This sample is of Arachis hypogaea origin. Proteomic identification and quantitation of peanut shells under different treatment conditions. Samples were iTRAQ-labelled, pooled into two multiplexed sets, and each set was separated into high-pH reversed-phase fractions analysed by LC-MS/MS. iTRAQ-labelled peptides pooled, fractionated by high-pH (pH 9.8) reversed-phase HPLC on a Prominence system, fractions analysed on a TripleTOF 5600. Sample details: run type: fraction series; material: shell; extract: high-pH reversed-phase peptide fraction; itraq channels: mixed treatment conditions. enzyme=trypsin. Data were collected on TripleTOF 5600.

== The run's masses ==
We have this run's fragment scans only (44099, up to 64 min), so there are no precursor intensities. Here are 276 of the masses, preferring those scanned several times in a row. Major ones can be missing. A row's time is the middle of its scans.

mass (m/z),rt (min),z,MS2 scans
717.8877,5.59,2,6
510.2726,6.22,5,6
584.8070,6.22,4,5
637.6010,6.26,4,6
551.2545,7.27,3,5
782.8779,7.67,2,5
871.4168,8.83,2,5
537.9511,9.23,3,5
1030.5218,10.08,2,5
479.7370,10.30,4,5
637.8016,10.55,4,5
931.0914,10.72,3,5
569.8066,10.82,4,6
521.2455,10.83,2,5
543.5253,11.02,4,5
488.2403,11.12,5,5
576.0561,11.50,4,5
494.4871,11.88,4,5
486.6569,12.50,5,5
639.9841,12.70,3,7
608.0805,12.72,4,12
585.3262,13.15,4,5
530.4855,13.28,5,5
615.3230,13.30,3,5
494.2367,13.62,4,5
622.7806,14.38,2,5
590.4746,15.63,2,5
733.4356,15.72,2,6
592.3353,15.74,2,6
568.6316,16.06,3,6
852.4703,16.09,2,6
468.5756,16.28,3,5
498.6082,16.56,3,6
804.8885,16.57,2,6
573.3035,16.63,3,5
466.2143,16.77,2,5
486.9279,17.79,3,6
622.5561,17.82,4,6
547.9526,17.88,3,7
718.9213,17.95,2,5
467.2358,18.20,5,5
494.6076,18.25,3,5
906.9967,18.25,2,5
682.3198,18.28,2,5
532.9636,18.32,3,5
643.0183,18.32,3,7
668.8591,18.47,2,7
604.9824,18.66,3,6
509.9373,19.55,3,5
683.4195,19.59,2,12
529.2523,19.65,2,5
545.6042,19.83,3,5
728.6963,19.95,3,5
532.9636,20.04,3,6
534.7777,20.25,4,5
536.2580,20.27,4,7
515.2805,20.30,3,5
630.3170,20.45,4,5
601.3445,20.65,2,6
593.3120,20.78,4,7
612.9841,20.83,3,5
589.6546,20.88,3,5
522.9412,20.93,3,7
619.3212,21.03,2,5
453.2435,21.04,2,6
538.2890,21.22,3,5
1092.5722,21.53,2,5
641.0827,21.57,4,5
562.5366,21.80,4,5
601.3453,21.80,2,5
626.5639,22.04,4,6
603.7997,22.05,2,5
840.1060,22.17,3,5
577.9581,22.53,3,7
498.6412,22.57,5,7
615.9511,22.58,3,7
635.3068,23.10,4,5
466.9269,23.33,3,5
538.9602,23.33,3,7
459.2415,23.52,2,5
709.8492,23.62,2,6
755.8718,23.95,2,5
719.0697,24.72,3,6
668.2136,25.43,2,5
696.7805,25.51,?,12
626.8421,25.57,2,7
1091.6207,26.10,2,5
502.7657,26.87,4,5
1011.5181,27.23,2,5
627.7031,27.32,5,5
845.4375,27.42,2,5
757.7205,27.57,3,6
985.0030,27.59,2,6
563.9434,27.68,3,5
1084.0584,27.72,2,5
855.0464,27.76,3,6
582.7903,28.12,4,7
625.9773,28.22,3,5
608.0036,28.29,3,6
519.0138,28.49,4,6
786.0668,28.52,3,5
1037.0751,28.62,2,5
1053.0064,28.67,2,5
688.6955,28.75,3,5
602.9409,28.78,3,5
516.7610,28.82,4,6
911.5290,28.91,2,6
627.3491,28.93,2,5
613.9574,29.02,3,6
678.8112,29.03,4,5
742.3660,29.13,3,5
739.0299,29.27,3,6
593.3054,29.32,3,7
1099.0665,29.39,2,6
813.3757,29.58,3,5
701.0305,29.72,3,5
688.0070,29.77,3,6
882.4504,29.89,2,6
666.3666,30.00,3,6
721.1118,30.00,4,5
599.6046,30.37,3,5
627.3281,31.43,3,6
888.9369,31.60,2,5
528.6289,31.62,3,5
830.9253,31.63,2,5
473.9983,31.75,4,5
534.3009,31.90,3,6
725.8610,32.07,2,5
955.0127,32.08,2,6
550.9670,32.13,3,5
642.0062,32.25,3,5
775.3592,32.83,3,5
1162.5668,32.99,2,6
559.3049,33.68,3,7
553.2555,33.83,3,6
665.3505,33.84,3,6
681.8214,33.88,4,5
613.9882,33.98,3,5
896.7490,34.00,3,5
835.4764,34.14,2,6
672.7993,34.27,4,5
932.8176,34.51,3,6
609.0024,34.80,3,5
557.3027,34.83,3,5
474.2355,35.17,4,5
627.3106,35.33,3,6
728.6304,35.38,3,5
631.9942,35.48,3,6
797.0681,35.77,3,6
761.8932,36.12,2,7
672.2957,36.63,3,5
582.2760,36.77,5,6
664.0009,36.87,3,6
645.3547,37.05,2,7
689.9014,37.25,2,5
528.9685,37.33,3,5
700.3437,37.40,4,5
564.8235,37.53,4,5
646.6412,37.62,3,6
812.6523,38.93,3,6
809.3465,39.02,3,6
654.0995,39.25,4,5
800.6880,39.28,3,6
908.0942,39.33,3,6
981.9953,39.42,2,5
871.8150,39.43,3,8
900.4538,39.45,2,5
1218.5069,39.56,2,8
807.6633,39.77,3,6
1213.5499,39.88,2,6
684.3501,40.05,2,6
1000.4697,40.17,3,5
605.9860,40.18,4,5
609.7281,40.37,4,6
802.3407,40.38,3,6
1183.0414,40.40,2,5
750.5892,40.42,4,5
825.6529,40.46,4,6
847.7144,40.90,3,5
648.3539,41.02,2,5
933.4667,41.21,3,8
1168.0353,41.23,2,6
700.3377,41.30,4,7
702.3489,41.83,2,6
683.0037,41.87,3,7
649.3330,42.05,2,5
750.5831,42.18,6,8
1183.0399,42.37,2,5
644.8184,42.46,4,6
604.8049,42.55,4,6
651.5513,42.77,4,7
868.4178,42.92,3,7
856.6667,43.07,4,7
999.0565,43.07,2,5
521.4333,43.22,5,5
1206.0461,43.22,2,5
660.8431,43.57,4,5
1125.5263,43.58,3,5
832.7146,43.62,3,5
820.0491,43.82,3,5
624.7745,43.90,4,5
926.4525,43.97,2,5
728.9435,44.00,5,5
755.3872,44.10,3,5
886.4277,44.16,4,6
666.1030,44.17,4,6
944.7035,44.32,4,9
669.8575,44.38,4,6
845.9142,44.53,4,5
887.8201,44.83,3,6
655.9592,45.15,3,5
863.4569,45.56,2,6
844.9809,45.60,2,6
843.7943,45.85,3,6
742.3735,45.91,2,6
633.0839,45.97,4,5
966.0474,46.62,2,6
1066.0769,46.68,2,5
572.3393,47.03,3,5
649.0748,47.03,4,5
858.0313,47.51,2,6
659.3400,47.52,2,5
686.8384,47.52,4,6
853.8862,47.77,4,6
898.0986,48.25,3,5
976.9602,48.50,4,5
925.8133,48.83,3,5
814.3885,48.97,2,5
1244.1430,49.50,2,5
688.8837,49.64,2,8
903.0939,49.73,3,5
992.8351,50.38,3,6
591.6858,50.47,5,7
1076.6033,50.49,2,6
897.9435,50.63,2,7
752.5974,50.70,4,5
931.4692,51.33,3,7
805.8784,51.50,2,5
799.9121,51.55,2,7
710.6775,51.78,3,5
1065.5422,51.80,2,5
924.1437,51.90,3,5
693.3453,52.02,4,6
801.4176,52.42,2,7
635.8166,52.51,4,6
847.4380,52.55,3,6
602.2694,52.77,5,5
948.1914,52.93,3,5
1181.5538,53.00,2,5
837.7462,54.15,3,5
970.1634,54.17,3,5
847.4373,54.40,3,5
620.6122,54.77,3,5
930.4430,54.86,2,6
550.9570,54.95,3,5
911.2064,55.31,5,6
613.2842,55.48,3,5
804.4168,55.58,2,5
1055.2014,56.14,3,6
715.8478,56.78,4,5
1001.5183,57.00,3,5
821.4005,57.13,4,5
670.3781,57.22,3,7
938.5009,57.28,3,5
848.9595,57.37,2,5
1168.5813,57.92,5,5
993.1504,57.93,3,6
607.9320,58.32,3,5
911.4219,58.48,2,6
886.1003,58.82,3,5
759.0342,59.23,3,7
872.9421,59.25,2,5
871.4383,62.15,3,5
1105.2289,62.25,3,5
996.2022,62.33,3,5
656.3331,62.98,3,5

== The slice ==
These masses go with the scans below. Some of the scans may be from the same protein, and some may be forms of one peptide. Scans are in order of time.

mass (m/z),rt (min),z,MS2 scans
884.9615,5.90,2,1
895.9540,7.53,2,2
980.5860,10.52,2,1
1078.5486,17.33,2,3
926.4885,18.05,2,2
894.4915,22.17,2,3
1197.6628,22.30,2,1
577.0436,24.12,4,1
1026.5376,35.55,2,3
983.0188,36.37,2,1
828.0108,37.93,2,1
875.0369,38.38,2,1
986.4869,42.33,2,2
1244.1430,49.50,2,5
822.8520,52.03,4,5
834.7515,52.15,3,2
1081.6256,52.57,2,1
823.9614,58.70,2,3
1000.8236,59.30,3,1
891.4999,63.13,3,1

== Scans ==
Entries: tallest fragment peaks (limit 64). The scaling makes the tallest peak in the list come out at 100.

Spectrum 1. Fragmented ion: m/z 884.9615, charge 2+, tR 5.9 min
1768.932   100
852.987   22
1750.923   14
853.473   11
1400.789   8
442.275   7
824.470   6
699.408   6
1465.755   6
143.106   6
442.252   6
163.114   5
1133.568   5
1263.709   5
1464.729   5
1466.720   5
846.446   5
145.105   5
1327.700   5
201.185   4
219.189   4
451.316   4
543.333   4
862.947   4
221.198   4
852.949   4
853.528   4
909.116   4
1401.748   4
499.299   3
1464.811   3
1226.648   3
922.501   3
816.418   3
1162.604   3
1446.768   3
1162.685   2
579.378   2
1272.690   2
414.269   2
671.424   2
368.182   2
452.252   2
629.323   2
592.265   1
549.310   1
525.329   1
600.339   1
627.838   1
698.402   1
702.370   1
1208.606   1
Candidates, best first: {"(+304.21)-HTGVM(+15.99)VGMGQK(+304.21)": "90%"}
Fragment matches: 852.987 -> prec-CH4SO++ | 442.275 -> b1 | 824.470 -> y5 | 699.408 -> b4 | 1133.568 -> b8 | 1263.709 -> y10-CH4SO | 846.446 -> b5 | 1327.700 -> y10 | 451.316 -> y1 | 1226.648 -> y9 | 579.378 -> y2 | 414.269 -> a1 | 600.339 -> b3

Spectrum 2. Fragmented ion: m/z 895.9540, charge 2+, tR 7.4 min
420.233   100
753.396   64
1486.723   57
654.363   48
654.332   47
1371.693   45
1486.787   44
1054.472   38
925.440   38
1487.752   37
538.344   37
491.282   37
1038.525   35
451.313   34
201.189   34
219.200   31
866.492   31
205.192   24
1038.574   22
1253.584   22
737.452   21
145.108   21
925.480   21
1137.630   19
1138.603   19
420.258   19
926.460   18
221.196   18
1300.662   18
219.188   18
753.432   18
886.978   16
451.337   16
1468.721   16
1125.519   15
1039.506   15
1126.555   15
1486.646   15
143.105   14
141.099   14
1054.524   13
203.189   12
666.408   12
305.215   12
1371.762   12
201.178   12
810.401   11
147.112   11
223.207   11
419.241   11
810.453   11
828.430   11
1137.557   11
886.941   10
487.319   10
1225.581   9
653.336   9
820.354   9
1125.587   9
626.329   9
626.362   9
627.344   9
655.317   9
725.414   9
Candidates, best first: {"(+304.21)-DAYVGDEAQSK(+304.21)": "99%"}
Fragment matches: 420.233 -> b1 | 753.396 -> b4 | 654.332 -> b3 | 1371.693 -> y10 | 1054.472 -> b7 | 925.440 -> b6 | 538.344 -> y2 | 491.282 -> b2 | 1038.525 -> y7 | 451.313 -> y1 | 866.492 -> y5 | 1253.584 -> b9 | 737.452 -> y4 | 1300.662 -> y9 | 886.978 -> prec-H2O++ | 1125.519 -> b8 | 666.408 -> y3 | 1225.581 -> a9 | 626.329 -> a3

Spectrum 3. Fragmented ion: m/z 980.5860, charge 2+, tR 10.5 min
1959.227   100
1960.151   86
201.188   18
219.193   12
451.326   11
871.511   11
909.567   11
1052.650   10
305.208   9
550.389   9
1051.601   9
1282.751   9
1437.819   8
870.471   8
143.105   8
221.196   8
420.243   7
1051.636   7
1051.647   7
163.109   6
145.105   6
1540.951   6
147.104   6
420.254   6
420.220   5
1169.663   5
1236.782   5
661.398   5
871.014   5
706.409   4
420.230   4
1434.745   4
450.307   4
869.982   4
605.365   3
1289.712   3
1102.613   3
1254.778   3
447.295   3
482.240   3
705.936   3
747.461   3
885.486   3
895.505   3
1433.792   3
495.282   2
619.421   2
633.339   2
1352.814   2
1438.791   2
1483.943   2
Candidates, best first: {"(+304.21)-DGK(+304.21)PYIQVK(+304.21)": "90%"}
Fragment matches: 451.326 -> y1 | 909.567 -> b3 | 550.389 -> y2 | 1282.751 -> b6 | 420.243 -> b1 | 1051.647 -> y6 | 1540.951 -> y8 | 1169.663 -> b5 | 1483.943 -> y7

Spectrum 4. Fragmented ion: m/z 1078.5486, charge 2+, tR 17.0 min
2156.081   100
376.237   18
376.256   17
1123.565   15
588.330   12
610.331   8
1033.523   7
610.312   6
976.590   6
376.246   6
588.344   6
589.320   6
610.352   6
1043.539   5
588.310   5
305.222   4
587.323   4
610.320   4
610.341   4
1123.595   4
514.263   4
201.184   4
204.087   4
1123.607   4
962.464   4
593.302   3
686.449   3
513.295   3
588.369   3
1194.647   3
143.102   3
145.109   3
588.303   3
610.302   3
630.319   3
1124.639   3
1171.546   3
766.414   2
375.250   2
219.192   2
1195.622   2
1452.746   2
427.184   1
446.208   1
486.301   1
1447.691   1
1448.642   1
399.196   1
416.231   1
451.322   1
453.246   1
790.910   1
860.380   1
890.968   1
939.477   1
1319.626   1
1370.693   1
Candidates, best first: {"(+304.21)-APDPYNAPPYGVPPPGSR": "90%"}
Fragment matches: 588.330 -> b3 | 610.331 -> y6 | 1033.523 -> b7 | 376.246 -> b1 | 1123.595 -> y11 | 593.302 -> y6-NH3 | 1194.647 -> y12 | 766.414 -> y8 | 1447.691 -> b11 | 399.196 -> y4-NH3 | 416.231 -> y4

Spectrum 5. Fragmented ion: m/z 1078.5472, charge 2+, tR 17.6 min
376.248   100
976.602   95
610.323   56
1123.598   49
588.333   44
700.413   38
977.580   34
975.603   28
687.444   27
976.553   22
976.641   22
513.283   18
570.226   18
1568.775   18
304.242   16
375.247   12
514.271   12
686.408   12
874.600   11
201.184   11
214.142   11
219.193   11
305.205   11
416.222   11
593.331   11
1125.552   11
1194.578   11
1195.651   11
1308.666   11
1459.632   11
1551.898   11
Same precursor as scan 4. The peaks in common include that scan's b1, b3, y4, y6 and y11.
Candidates, best first: {"(+304.21)-APDPYNAPPYGVPPPGSR": "90%"}
Fragment matches: 376.248 -> b1 | 610.323 -> y6 | 1123.598 -> y11 | 588.333 -> b3 | 513.283 -> y5 | 1568.775 -> y15 | 416.222 -> y4 | 1308.666 -> y13

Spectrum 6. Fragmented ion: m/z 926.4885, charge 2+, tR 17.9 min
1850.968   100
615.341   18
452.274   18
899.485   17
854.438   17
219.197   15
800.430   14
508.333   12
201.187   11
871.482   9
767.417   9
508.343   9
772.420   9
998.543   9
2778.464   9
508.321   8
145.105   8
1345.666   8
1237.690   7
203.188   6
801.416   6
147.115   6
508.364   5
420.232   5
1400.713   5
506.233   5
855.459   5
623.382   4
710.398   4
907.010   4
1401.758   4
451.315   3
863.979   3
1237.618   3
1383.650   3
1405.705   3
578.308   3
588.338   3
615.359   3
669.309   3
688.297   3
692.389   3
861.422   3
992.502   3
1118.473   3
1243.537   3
Candidates, best first: {"(+304.21)-FYGQVVSGSDGK(+304.21)": "99%"}
Fragment matches: 615.341 -> b2 | 452.274 -> b1 | 899.485 -> b5 | 854.438 -> y6 | 800.430 -> b4 | 767.417 -> y5 | 508.343 -> y2 | 772.420 -> a4 | 998.543 -> b6 | 1237.690 -> y10 | 1400.713 -> y11 | 710.398 -> y4 | 451.315 -> y1 | 1383.650 -> b11-H2O | 692.389 -> y4-H2O

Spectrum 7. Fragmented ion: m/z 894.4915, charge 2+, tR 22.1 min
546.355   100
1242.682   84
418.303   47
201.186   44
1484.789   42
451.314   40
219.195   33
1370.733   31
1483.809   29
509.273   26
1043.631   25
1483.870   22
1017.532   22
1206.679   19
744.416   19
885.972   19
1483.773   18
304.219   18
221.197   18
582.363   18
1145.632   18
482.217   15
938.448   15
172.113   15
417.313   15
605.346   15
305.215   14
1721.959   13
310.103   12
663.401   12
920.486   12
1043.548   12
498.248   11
Candidates, best first: {"(+304.21)-LQPSEAIYMK(+304.21)": "98%"}
Fragment matches: 546.355 -> b2 | 1242.682 -> y8 | 418.303 -> b1 | 451.314 -> y1 | 1370.733 -> y9 | 1043.631 -> b7 | 1206.679 -> b8 | 582.363 -> y2 | 1145.632 -> y7 | 305.215 -> cleaved tag

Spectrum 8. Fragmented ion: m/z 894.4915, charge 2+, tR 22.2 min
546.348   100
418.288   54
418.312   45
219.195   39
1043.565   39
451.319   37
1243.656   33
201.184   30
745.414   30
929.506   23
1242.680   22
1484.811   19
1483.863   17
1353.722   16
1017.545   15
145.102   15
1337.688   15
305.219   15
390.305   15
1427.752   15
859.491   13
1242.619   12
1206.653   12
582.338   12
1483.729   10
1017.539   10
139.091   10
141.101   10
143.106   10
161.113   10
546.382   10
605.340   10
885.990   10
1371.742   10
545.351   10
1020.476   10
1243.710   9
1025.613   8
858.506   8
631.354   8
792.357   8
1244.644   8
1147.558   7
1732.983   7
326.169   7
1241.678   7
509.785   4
The same precursor as scan 7 and at about the same time. Shared peaks include scan 7's b2, b8, y1 and y8.
Candidates, best first: {"(+304.21)-LQPSEAIYMK(+304.21)": "99%"}
Fragment matches: 546.348 -> b2 | 418.288 -> b1 | 451.319 -> y1 | 745.414 -> y3 | 1242.680 -> y8 | 1353.722 -> y9-NH3 | 1337.688 -> b9 | 390.305 -> a1 | 859.491 -> b5 | 1206.653 -> b8 | 885.990 -> prec-NH3++ | 1025.613 -> b7-H2O | 858.506 -> y4

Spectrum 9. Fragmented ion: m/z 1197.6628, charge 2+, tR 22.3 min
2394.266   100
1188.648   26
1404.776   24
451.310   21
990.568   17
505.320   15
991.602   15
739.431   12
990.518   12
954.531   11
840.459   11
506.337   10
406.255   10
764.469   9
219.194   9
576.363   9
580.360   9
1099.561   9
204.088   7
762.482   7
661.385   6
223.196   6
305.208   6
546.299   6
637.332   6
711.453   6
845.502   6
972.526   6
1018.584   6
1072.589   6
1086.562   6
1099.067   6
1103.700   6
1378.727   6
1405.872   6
Candidates, best first: {"(+304.21)-TVAYTNHTVLPEALEK(+304.21)": "99%"}
Fragment matches: 1188.648 -> prec-H2O++ | 1404.776 -> b10 | 451.310 -> y1 | 990.568 -> y6 | 505.320 -> b2 | 739.431 -> b4 | 954.531 -> b6 | 840.459 -> b5 | 406.255 -> b1 | 764.469 -> y4 | 576.363 -> b3 | 580.360 -> y2 | 305.208 -> cleaved tag | 637.332 -> b9-H2O++ | 972.526 -> b15++

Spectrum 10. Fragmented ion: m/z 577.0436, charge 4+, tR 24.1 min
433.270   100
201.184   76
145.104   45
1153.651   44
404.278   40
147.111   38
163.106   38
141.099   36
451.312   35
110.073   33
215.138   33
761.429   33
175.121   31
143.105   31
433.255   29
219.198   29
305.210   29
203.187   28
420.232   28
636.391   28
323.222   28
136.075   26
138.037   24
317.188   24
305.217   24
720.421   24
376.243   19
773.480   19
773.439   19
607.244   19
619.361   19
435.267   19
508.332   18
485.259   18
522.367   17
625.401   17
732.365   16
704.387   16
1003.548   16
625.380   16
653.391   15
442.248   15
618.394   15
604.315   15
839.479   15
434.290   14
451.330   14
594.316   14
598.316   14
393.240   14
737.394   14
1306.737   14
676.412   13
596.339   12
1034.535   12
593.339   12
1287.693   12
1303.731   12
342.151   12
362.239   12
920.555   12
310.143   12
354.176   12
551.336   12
Candidates, best first: no reliable match

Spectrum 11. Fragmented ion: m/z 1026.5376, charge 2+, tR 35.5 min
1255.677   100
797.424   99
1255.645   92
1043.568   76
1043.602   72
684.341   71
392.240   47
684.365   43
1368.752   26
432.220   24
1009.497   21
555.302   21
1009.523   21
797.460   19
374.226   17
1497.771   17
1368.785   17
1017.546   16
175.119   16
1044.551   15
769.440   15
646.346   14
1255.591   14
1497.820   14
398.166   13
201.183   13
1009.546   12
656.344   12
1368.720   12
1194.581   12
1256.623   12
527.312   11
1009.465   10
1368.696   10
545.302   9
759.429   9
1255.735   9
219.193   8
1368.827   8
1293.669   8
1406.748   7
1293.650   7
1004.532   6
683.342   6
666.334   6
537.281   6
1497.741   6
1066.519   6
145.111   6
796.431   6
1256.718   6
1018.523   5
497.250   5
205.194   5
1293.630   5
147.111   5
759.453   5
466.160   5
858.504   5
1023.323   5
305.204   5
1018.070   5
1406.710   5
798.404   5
Candidates, best first: {"(+304.21)-SYELPDGQVITIGAER": "99%"}
Fragment matches: 1255.677 -> y12 | 797.424 -> b4 | 1043.568 -> y10 | 684.341 -> b3 | 392.240 -> b1 | 1368.752 -> y13 | 432.220 -> y4 | 555.302 -> b2 | 1009.523 -> b6 | 1497.771 -> y14 | 1017.546 -> prec-H2O++ | 175.119 -> y1 | 646.346 -> y6 | 398.166 -> internal-PDGQ | 656.344 -> a3 | 1194.581 -> b8 | 527.312 -> a2 | 545.302 -> y5 | 759.429 -> y7 | 1293.669 -> b9 | 1406.748 -> b10 | 666.334 -> b3-H2O | 1066.519 -> b7 | 858.504 -> y8

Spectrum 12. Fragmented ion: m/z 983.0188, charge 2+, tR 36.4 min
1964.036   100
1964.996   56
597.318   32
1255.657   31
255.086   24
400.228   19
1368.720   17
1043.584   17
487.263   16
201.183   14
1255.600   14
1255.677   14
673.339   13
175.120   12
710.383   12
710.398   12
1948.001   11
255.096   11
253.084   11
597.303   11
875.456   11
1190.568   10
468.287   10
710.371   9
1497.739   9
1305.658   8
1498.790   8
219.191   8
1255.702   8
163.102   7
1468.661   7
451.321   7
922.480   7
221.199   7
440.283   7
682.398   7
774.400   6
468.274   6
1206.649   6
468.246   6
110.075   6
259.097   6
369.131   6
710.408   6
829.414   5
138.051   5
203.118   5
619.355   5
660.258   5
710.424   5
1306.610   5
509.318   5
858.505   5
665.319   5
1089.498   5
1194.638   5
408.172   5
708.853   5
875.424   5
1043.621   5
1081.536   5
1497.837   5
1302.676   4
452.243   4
Against scan 11, this peptide measures about 87.04 Da lighter. The peaks in common include that scan's y1, y8, y10 and y12. Shifted by that mass: that scan's b2 to 468.274 (b1 here), b3 to 597.318 (b2 here), b4 to 710.398 (b3 here), b6 to 922.480 (b5 here), b9 to 1206.649 (b8 here).
Candidates, best first: {"(+304.21)-YELPDGQVITIGAER": "99%"}
Fragment matches: 597.318 -> b2 | 1255.657 -> y12 | 1043.584 -> y10 | 175.120 -> y1 | 710.398 -> b3 | 922.480 -> b5 | 440.283 -> a1 | 682.398 -> a3 | 468.274 -> b1 | 1206.649 -> b8 | 858.505 -> y8 | 1302.676 -> b9-NH3

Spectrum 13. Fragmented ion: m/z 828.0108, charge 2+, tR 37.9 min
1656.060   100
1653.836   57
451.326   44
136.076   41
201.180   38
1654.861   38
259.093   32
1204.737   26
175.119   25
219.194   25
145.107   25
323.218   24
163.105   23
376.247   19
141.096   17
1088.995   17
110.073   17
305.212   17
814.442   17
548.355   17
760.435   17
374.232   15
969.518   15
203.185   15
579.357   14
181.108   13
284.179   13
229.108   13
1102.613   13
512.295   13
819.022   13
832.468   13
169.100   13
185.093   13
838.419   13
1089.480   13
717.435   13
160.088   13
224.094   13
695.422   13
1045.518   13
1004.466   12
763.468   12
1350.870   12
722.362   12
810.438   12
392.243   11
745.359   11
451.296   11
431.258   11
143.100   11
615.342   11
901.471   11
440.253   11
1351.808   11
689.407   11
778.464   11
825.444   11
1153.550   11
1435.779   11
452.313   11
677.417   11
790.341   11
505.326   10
Candidates, best first: {"(+304.21)-SLTATLSLIK(+304.21)": "90%"}
Fragment matches: 451.326 -> y1 | 1204.737 -> b9 | 305.212 -> cleaved tag | 819.022 -> prec-H2O++ | 392.243 -> b1 | 778.464 -> b5 | 677.417 -> b4 | 505.326 -> b2

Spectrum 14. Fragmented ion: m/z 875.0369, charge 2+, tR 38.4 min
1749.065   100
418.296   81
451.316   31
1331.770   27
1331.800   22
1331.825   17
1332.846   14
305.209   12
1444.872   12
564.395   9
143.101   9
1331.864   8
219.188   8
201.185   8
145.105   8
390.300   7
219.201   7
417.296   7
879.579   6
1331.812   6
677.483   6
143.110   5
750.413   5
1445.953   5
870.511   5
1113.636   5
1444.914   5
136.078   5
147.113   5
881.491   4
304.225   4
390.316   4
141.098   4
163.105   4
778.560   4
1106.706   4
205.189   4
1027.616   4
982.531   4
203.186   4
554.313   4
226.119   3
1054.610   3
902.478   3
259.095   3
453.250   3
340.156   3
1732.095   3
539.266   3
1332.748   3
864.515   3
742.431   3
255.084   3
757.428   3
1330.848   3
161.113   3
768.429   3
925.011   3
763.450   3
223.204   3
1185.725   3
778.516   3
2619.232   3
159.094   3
Candidates, best first: {"(+304.21)-LPQNLTTLLK(+304.21)": "99%"}
Fragment matches: 418.296 -> b1 | 451.316 -> y1 | 1331.825 -> y9 | 305.209 -> cleaved tag | 564.395 -> y2 | 390.300 -> a1 | 879.579 -> y5 | 677.483 -> y3 | 1106.706 -> y7 | 1054.610 -> b7-H2O

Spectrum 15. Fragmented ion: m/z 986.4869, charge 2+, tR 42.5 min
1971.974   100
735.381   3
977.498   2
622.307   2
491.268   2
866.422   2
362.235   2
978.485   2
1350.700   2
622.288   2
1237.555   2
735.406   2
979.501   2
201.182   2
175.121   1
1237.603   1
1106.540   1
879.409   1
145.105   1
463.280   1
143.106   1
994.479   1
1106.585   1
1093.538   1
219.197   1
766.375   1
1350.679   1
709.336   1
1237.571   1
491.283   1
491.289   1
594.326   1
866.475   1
Candidates, best first: {"(+304.21)-GEMLMLNIGSMSTGAR": "90%"}
Fragment matches: 977.498 -> prec-H2O++ | 622.307 -> b3 | 362.235 -> b1 | 1350.700 -> b10 | 735.406 -> b4 | 175.121 -> y1 | 1237.603 -> y12 | 1106.540 -> y11 | 463.280 -> a2 | 1350.679 -> y13 | 709.336 -> y7 | 491.283 -> b2 | 594.326 -> a3

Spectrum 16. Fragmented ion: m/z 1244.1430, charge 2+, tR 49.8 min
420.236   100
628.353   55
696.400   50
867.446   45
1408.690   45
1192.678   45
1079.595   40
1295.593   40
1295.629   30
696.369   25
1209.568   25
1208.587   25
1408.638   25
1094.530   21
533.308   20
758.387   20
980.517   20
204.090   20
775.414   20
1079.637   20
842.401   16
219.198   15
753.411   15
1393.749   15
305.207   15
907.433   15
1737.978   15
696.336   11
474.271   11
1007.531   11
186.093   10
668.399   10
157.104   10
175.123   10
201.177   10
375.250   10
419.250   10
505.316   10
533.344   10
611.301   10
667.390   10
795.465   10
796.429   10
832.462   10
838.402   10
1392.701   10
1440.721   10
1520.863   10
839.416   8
Candidates, best first: {"(+304.21)-DLYGNIVLSGGSTMFPGIADR": "99%"}
Fragment matches: 420.236 -> b1 | 628.353 -> y6 | 696.400 -> b3 | 867.446 -> b5 | 1408.690 -> y14 | 1192.678 -> b8 | 1079.595 -> b7 | 1295.593 -> y13 | 1208.587 -> y12 | 1094.530 -> y10 | 758.387 -> y7-NH3 | 980.517 -> b6 | 775.414 -> y7 | 753.411 -> b4 | 1393.749 -> b11 | 696.336 -> y14-NH3++ | 474.271 -> y4 | 668.399 -> a3

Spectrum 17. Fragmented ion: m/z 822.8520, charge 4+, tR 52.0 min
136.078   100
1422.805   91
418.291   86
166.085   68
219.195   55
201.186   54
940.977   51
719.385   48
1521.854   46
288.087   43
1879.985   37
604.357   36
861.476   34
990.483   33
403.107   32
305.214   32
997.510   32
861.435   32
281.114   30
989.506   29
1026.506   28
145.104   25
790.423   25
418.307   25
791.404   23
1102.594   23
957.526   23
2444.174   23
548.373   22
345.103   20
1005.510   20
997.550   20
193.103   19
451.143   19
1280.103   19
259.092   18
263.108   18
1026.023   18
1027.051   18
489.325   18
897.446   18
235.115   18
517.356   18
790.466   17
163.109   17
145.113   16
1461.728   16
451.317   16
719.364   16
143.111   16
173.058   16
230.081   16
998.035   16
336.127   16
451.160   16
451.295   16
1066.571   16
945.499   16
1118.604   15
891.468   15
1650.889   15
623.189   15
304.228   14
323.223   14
Candidates, best first: {"(+304.21)-IADDAAEK(+304.21)VEDDLGYDDGGYDGDDF": "99%"}
Fragment matches: 136.078 -> Imm-Y | 1422.805 -> b8 | 418.291 -> b1 | 166.085 -> y1 | 940.977 -> b12++ | 719.385 -> b4 | 1521.854 -> b9 | 604.357 -> b3 | 861.476 -> b6 | 990.483 -> b7 | 403.107 -> internal-DGDD | 281.114 -> y2 | 790.423 -> b5 | 2444.174 -> b17 | 345.103 -> internal-DDGG | 997.550 -> b13++ | 451.143 -> internal-GYDD | 263.108 -> y2-H2O | 1026.023 -> b14++ | 489.325 -> b2 | 1650.889 -> b10

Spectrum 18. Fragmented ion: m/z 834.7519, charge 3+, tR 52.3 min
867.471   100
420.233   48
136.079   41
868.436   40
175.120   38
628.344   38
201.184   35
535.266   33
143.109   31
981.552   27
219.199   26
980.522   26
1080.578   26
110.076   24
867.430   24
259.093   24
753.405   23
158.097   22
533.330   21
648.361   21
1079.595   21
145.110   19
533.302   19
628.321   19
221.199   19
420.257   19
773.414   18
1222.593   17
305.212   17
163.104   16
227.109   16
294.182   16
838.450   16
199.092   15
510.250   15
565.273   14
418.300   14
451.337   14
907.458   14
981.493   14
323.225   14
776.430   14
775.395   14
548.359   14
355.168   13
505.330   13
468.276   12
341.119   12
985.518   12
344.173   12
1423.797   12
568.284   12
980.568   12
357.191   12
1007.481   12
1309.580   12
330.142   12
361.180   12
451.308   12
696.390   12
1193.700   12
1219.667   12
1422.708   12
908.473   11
Candidates, best first: {"(+304.21)-DLYGN(+0.98)IVLSGGTTMFPGIADR": "90%", "(+304.21)-DLYGNIVLSGGTTMFPGIADR via the M+1 peak": "5%"}
Deamidation and a 13C precursor both add about 1 Da.
Fragment matches for the first candidate: 420.233 -> b1 | 868.436 -> b5 | 175.120 -> y1 | 628.344 -> y6 | 1080.578 -> b7 | 753.405 -> b4 | 533.330 -> b2 | 1222.593 -> y12 | 305.212 -> cleaved tag | 775.395 -> y7 | 505.330 -> a2 | 1007.481 -> y9 | 361.180 -> y3 | 696.390 -> b3 | 1422.708 -> y14

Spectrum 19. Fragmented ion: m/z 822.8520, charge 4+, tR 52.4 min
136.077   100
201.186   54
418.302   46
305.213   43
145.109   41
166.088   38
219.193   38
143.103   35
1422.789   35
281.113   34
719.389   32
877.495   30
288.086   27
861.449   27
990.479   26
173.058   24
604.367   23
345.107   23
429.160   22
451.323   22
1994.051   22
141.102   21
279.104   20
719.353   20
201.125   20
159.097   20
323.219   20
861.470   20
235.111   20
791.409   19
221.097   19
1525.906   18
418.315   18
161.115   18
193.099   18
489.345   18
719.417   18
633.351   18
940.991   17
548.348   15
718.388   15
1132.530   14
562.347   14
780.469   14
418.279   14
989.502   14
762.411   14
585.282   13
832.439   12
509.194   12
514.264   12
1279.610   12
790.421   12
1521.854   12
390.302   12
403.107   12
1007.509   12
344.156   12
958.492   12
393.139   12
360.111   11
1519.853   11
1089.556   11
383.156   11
Same precursor as scan 17 and at about the same time. Recurring here: that scan's b4, b5, b6, b8, b9, b12++, y1 and y2.
Candidates, best first: {"(+304.21)-IADDAAEK(+304.21)VEDDLGYDDGGYDGDDF": "99%"}
Fragment matches: 136.077 -> Imm-Y | 418.302 -> b1 | 305.213 -> cleaved tag | 166.088 -> y1 | 1422.789 -> b8 | 281.113 -> y2 | 719.389 -> b4 | 604.367 -> b3 | 345.107 -> internal-DDGG | 1994.051 -> b13 | 861.470 -> b6 | 940.991 -> b12++ | 1279.610 -> b19++ | 790.421 -> b5 | 1521.854 -> b9 | 390.302 -> a1 | 403.107 -> internal-DGDD | 393.139 -> internal-DGGY

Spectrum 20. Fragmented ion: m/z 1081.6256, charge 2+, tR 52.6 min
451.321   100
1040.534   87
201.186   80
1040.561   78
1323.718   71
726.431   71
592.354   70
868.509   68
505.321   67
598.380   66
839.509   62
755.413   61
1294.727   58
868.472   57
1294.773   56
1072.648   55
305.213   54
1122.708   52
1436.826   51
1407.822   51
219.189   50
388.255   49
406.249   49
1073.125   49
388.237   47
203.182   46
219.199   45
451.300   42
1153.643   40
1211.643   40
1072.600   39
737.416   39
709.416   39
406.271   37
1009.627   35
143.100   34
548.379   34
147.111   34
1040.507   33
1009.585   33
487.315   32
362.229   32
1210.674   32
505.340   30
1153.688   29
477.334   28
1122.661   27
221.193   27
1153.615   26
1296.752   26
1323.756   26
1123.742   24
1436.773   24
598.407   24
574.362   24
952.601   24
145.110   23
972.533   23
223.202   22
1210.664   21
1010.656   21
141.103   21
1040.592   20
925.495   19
Candidates, best first: {"(+304.21)-TVSYLGDLGLLQFK(+304.21)": "99%"}
Fragment matches: 451.321 -> y1 | 1040.561 -> b7 | 726.431 -> y3 | 592.354 -> b3 | 868.509 -> b5 | 505.321 -> b2 | 598.380 -> y2 | 839.509 -> y4 | 755.413 -> b4 | 1294.773 -> y9 | 1072.648 -> prec-H2O++ | 305.213 -> cleaved tag | 1122.708 -> y7 | 1436.826 -> b11 | 1407.822 -> y10 | 1073.125 -> prec-NH3++ | 1153.643 -> b8 | 737.416 -> b4-H2O | 709.416 -> y3-NH3 | 1009.627 -> y6 | 487.315 -> b2-H2O | 477.334 -> a2 | 1323.756 -> b10 | 952.601 -> y5 | 1210.664 -> b9

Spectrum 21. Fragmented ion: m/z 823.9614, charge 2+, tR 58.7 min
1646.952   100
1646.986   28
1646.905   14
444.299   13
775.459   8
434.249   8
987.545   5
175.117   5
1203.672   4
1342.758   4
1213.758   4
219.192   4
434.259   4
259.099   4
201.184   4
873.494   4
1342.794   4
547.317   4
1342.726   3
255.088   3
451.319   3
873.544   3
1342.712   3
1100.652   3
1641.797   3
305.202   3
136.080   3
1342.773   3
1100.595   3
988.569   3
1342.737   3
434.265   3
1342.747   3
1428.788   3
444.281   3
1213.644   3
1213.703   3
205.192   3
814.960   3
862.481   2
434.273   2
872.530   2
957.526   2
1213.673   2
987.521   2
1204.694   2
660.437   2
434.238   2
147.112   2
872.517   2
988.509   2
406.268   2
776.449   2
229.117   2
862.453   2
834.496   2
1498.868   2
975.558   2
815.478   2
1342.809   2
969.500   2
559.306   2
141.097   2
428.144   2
Candidates, best first: {"(+304.21)-ELLDSILDAVVR": "99%"}
Fragment matches: 1646.952 -> prec | 444.299 -> y4 | 775.459 -> b4 | 987.545 -> y9 | 175.117 -> y1 | 1203.672 -> b8 | 434.259 -> b1 | 1100.652 -> y10 | 1213.703 -> y11 | 862.481 -> b5 | 660.437 -> b3 | 872.517 -> y8 | 406.268 -> a1 | 975.558 -> b6 | 815.478 -> prec-NH3++

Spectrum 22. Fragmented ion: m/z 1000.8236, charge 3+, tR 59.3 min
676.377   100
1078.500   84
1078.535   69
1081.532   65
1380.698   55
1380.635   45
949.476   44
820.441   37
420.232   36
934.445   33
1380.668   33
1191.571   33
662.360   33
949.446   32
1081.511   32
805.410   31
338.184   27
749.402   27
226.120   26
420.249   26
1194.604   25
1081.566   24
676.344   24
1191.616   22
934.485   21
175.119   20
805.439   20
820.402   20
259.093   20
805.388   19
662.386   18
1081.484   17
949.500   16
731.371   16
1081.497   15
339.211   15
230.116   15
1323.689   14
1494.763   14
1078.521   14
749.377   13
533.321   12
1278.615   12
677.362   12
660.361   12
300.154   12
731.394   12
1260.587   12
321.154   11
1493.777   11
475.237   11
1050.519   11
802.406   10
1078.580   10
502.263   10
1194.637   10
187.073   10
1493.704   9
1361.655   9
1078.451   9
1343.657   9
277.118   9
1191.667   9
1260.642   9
Candidates, best first: {"(+304.21)-DLESAEELSTQIGELFEEPQIYR": "99%"}
Fragment matches: 676.377 -> y5 | 1081.532 -> y8 | 949.476 -> b6 | 820.441 -> b5 | 420.232 -> b1 | 934.445 -> y7 | 1380.668 -> y11 | 662.360 -> b3 | 805.410 -> y6 | 338.184 -> y2 | 749.402 -> b4 | 226.120 -> internal-PQ | 1194.604 -> y9 | 1191.616 -> b8 | 175.119 -> y1 | 259.093 -> internal-EE | 1078.521 -> b7 | 533.321 -> b2 | 1278.615 -> b9 | 300.154 -> internal-IGE | 731.394 -> b4-H2O | 321.154 -> y2-NH3 | 1493.777 -> y12 | 1050.519 -> a7 | 802.406 -> y13-H2O++ | 502.263 -> internal-PQIY | 187.073 -> internal-GE | 1361.655 -> b10-H2O | 277.118 -> internal-FE | 1260.642 -> b9-H2O

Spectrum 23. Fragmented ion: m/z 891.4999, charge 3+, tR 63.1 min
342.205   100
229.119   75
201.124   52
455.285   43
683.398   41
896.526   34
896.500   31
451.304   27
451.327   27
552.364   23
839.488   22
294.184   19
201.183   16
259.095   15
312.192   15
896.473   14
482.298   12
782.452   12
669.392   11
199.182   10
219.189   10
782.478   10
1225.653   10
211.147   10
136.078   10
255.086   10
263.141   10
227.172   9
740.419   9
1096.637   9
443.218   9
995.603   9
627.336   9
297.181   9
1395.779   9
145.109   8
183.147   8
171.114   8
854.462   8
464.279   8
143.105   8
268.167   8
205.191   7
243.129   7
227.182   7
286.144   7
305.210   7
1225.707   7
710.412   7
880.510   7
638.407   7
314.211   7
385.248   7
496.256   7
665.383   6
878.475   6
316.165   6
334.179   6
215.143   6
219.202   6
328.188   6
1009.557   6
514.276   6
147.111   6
Candidates, best first: {"DILLLDVAPLTLGIETVGGVMTK(+304.21)": "99%"}
Fragment matches: 342.205 -> b3 | 229.119 -> b2 | 201.124 -> a2 | 455.285 -> b4 | 683.398 -> b6 | 896.526 -> y6 | 552.364 -> y2 | 839.488 -> y5 | 294.184 -> internal-PLT-H2O | 312.192 -> internal-PLT | 482.298 -> internal-PLTLG | 782.478 -> b7 | 1225.653 -> y9 | 211.147 -> internal-PL | 1096.637 -> y8 | 995.603 -> y7 | 1395.779 -> y11 | 171.114 -> internal-VA | 268.167 -> internal-VAP | 314.211 -> a3 | 385.248 -> internal-LTLG | 665.383 -> b6-H2O | 328.188 -> internal-LDV

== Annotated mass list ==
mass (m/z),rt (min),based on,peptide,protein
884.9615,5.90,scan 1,(+304.21)-HTGVM(+15.99)VGMGQK(+304.21),Actin (A0A445B5F8)
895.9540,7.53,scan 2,(+304.21)-DAYVGDEAQSK(+304.21),Actin (A0A445B5F8)
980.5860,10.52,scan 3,(+304.21)-DGK(+304.21)PYIQVK(+304.21),Luminal-binding protein (A0A444ZZY1)
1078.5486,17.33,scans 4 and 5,(+304.21)-APDPYNAPPYGVPPPGSR,C2 domain-containing protein (A0A445CZ41)
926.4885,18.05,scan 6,(+304.21)-FYGQVVSGSDGK(+304.21),"Alpha-1,4 glucan phosphorylase (A0A445B2U3)"
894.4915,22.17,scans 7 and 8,(+304.21)-LQPSEAIYMK(+304.21),Glucose-6-phosphate 1-dehydrogenase (A0A445EUJ0)
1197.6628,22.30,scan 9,(+304.21)-TVAYTNHTVLPEALEK(+304.21),"Alpha-1,4 glucan phosphorylase (A0A445B2U3)"
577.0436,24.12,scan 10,no label,-
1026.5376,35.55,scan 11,(+304.21)-SYELPDGQVITIGAER,a variant or close relative of Actin (A0A445B5F8)
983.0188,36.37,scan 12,(+304.21)-YELPDGQVITIGAER,Actin (A0A445B5F8)
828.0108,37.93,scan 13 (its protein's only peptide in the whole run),(+304.21)-SLTATLSLIK(+304.21),alpha-glucosidase (A0A444WNW7) (rests on one peptide)
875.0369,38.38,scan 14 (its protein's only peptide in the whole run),(+304.21)-LPQNLTTLLK(+304.21),Glycosyltransferase (A0A444ZVQ8) (rests on one peptide)
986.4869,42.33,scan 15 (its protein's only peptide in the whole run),(+304.21)-GEMLMLNIGSMSTGAR,protein-synthesizing GTPase (A0A445DP66) (rests on one peptide)
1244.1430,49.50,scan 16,(+304.21)-DLYGNIVLSGGSTMFPGIADR,Actin (A0A445B5F8)
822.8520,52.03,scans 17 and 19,(+304.21)-IADDAAEK(+304.21)VEDDLGYDDGGYDGDDF,C2 domain-containing protein (A0A445CZ41)
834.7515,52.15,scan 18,(+304.21)-DLYGN(+0.98)IVLSGGTTMFPGIADR,a variant or close relative of Actin (A0A445B5F8)
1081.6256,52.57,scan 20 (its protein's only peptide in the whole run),(+304.21)-TVSYLGDLGLLQFK(+304.21),V-type proton ATPase subunit a (A0A445A8H3) (rests on one peptide)
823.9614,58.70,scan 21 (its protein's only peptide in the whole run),(+304.21)-ELLDSILDAVVR,Exocyst complex component Sec8 (A0A444XSD6) (rests on one peptide)
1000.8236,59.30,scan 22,(+304.21)-DLESAEELSTQIGELFEEPQIYR,Glucose-6-phosphate 1-dehydrogenase (A0A445EUJ0)
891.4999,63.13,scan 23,DILLLDVAPLTLGIETVGGVMTK(+304.21),Luminal-binding protein (A0A444ZZY1)

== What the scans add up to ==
- Scans 1, 2, 11, 12, 16 and 18: 6 peptides of Actin (Ahy_A10g048551, A0A445B5F8) or of its close relatives.
- Scans 3 and 23: 2 peptides of Luminal-binding protein (Ahy_B03g064609, A0A444ZZY1). These scans cover residues 129-137 and 421-443 of its 668 residues.
- Scans 4, 5, 17 and 19: 2 peptides of C2 domain-containing protein (Ahy_A05g021939, A0A445CZ41). These scans cover residues 140-157 and 268-292 of its 292 residues.
- Scans 6 and 9: 2 peptides of Alpha-1,4 glucan phosphorylase (Ahy_A10g047551, A0A445B2U3). These scans cover residues 281-292 and 447-462 of its 981 residues.
- Scans 7, 8 and 22: 2 peptides of Glucose-6-phosphate 1-dehydrogenase (Ahy_A01g003929, A0A445EUJ0). These scans cover residues 160-182 and 363-372 of its 961 residues.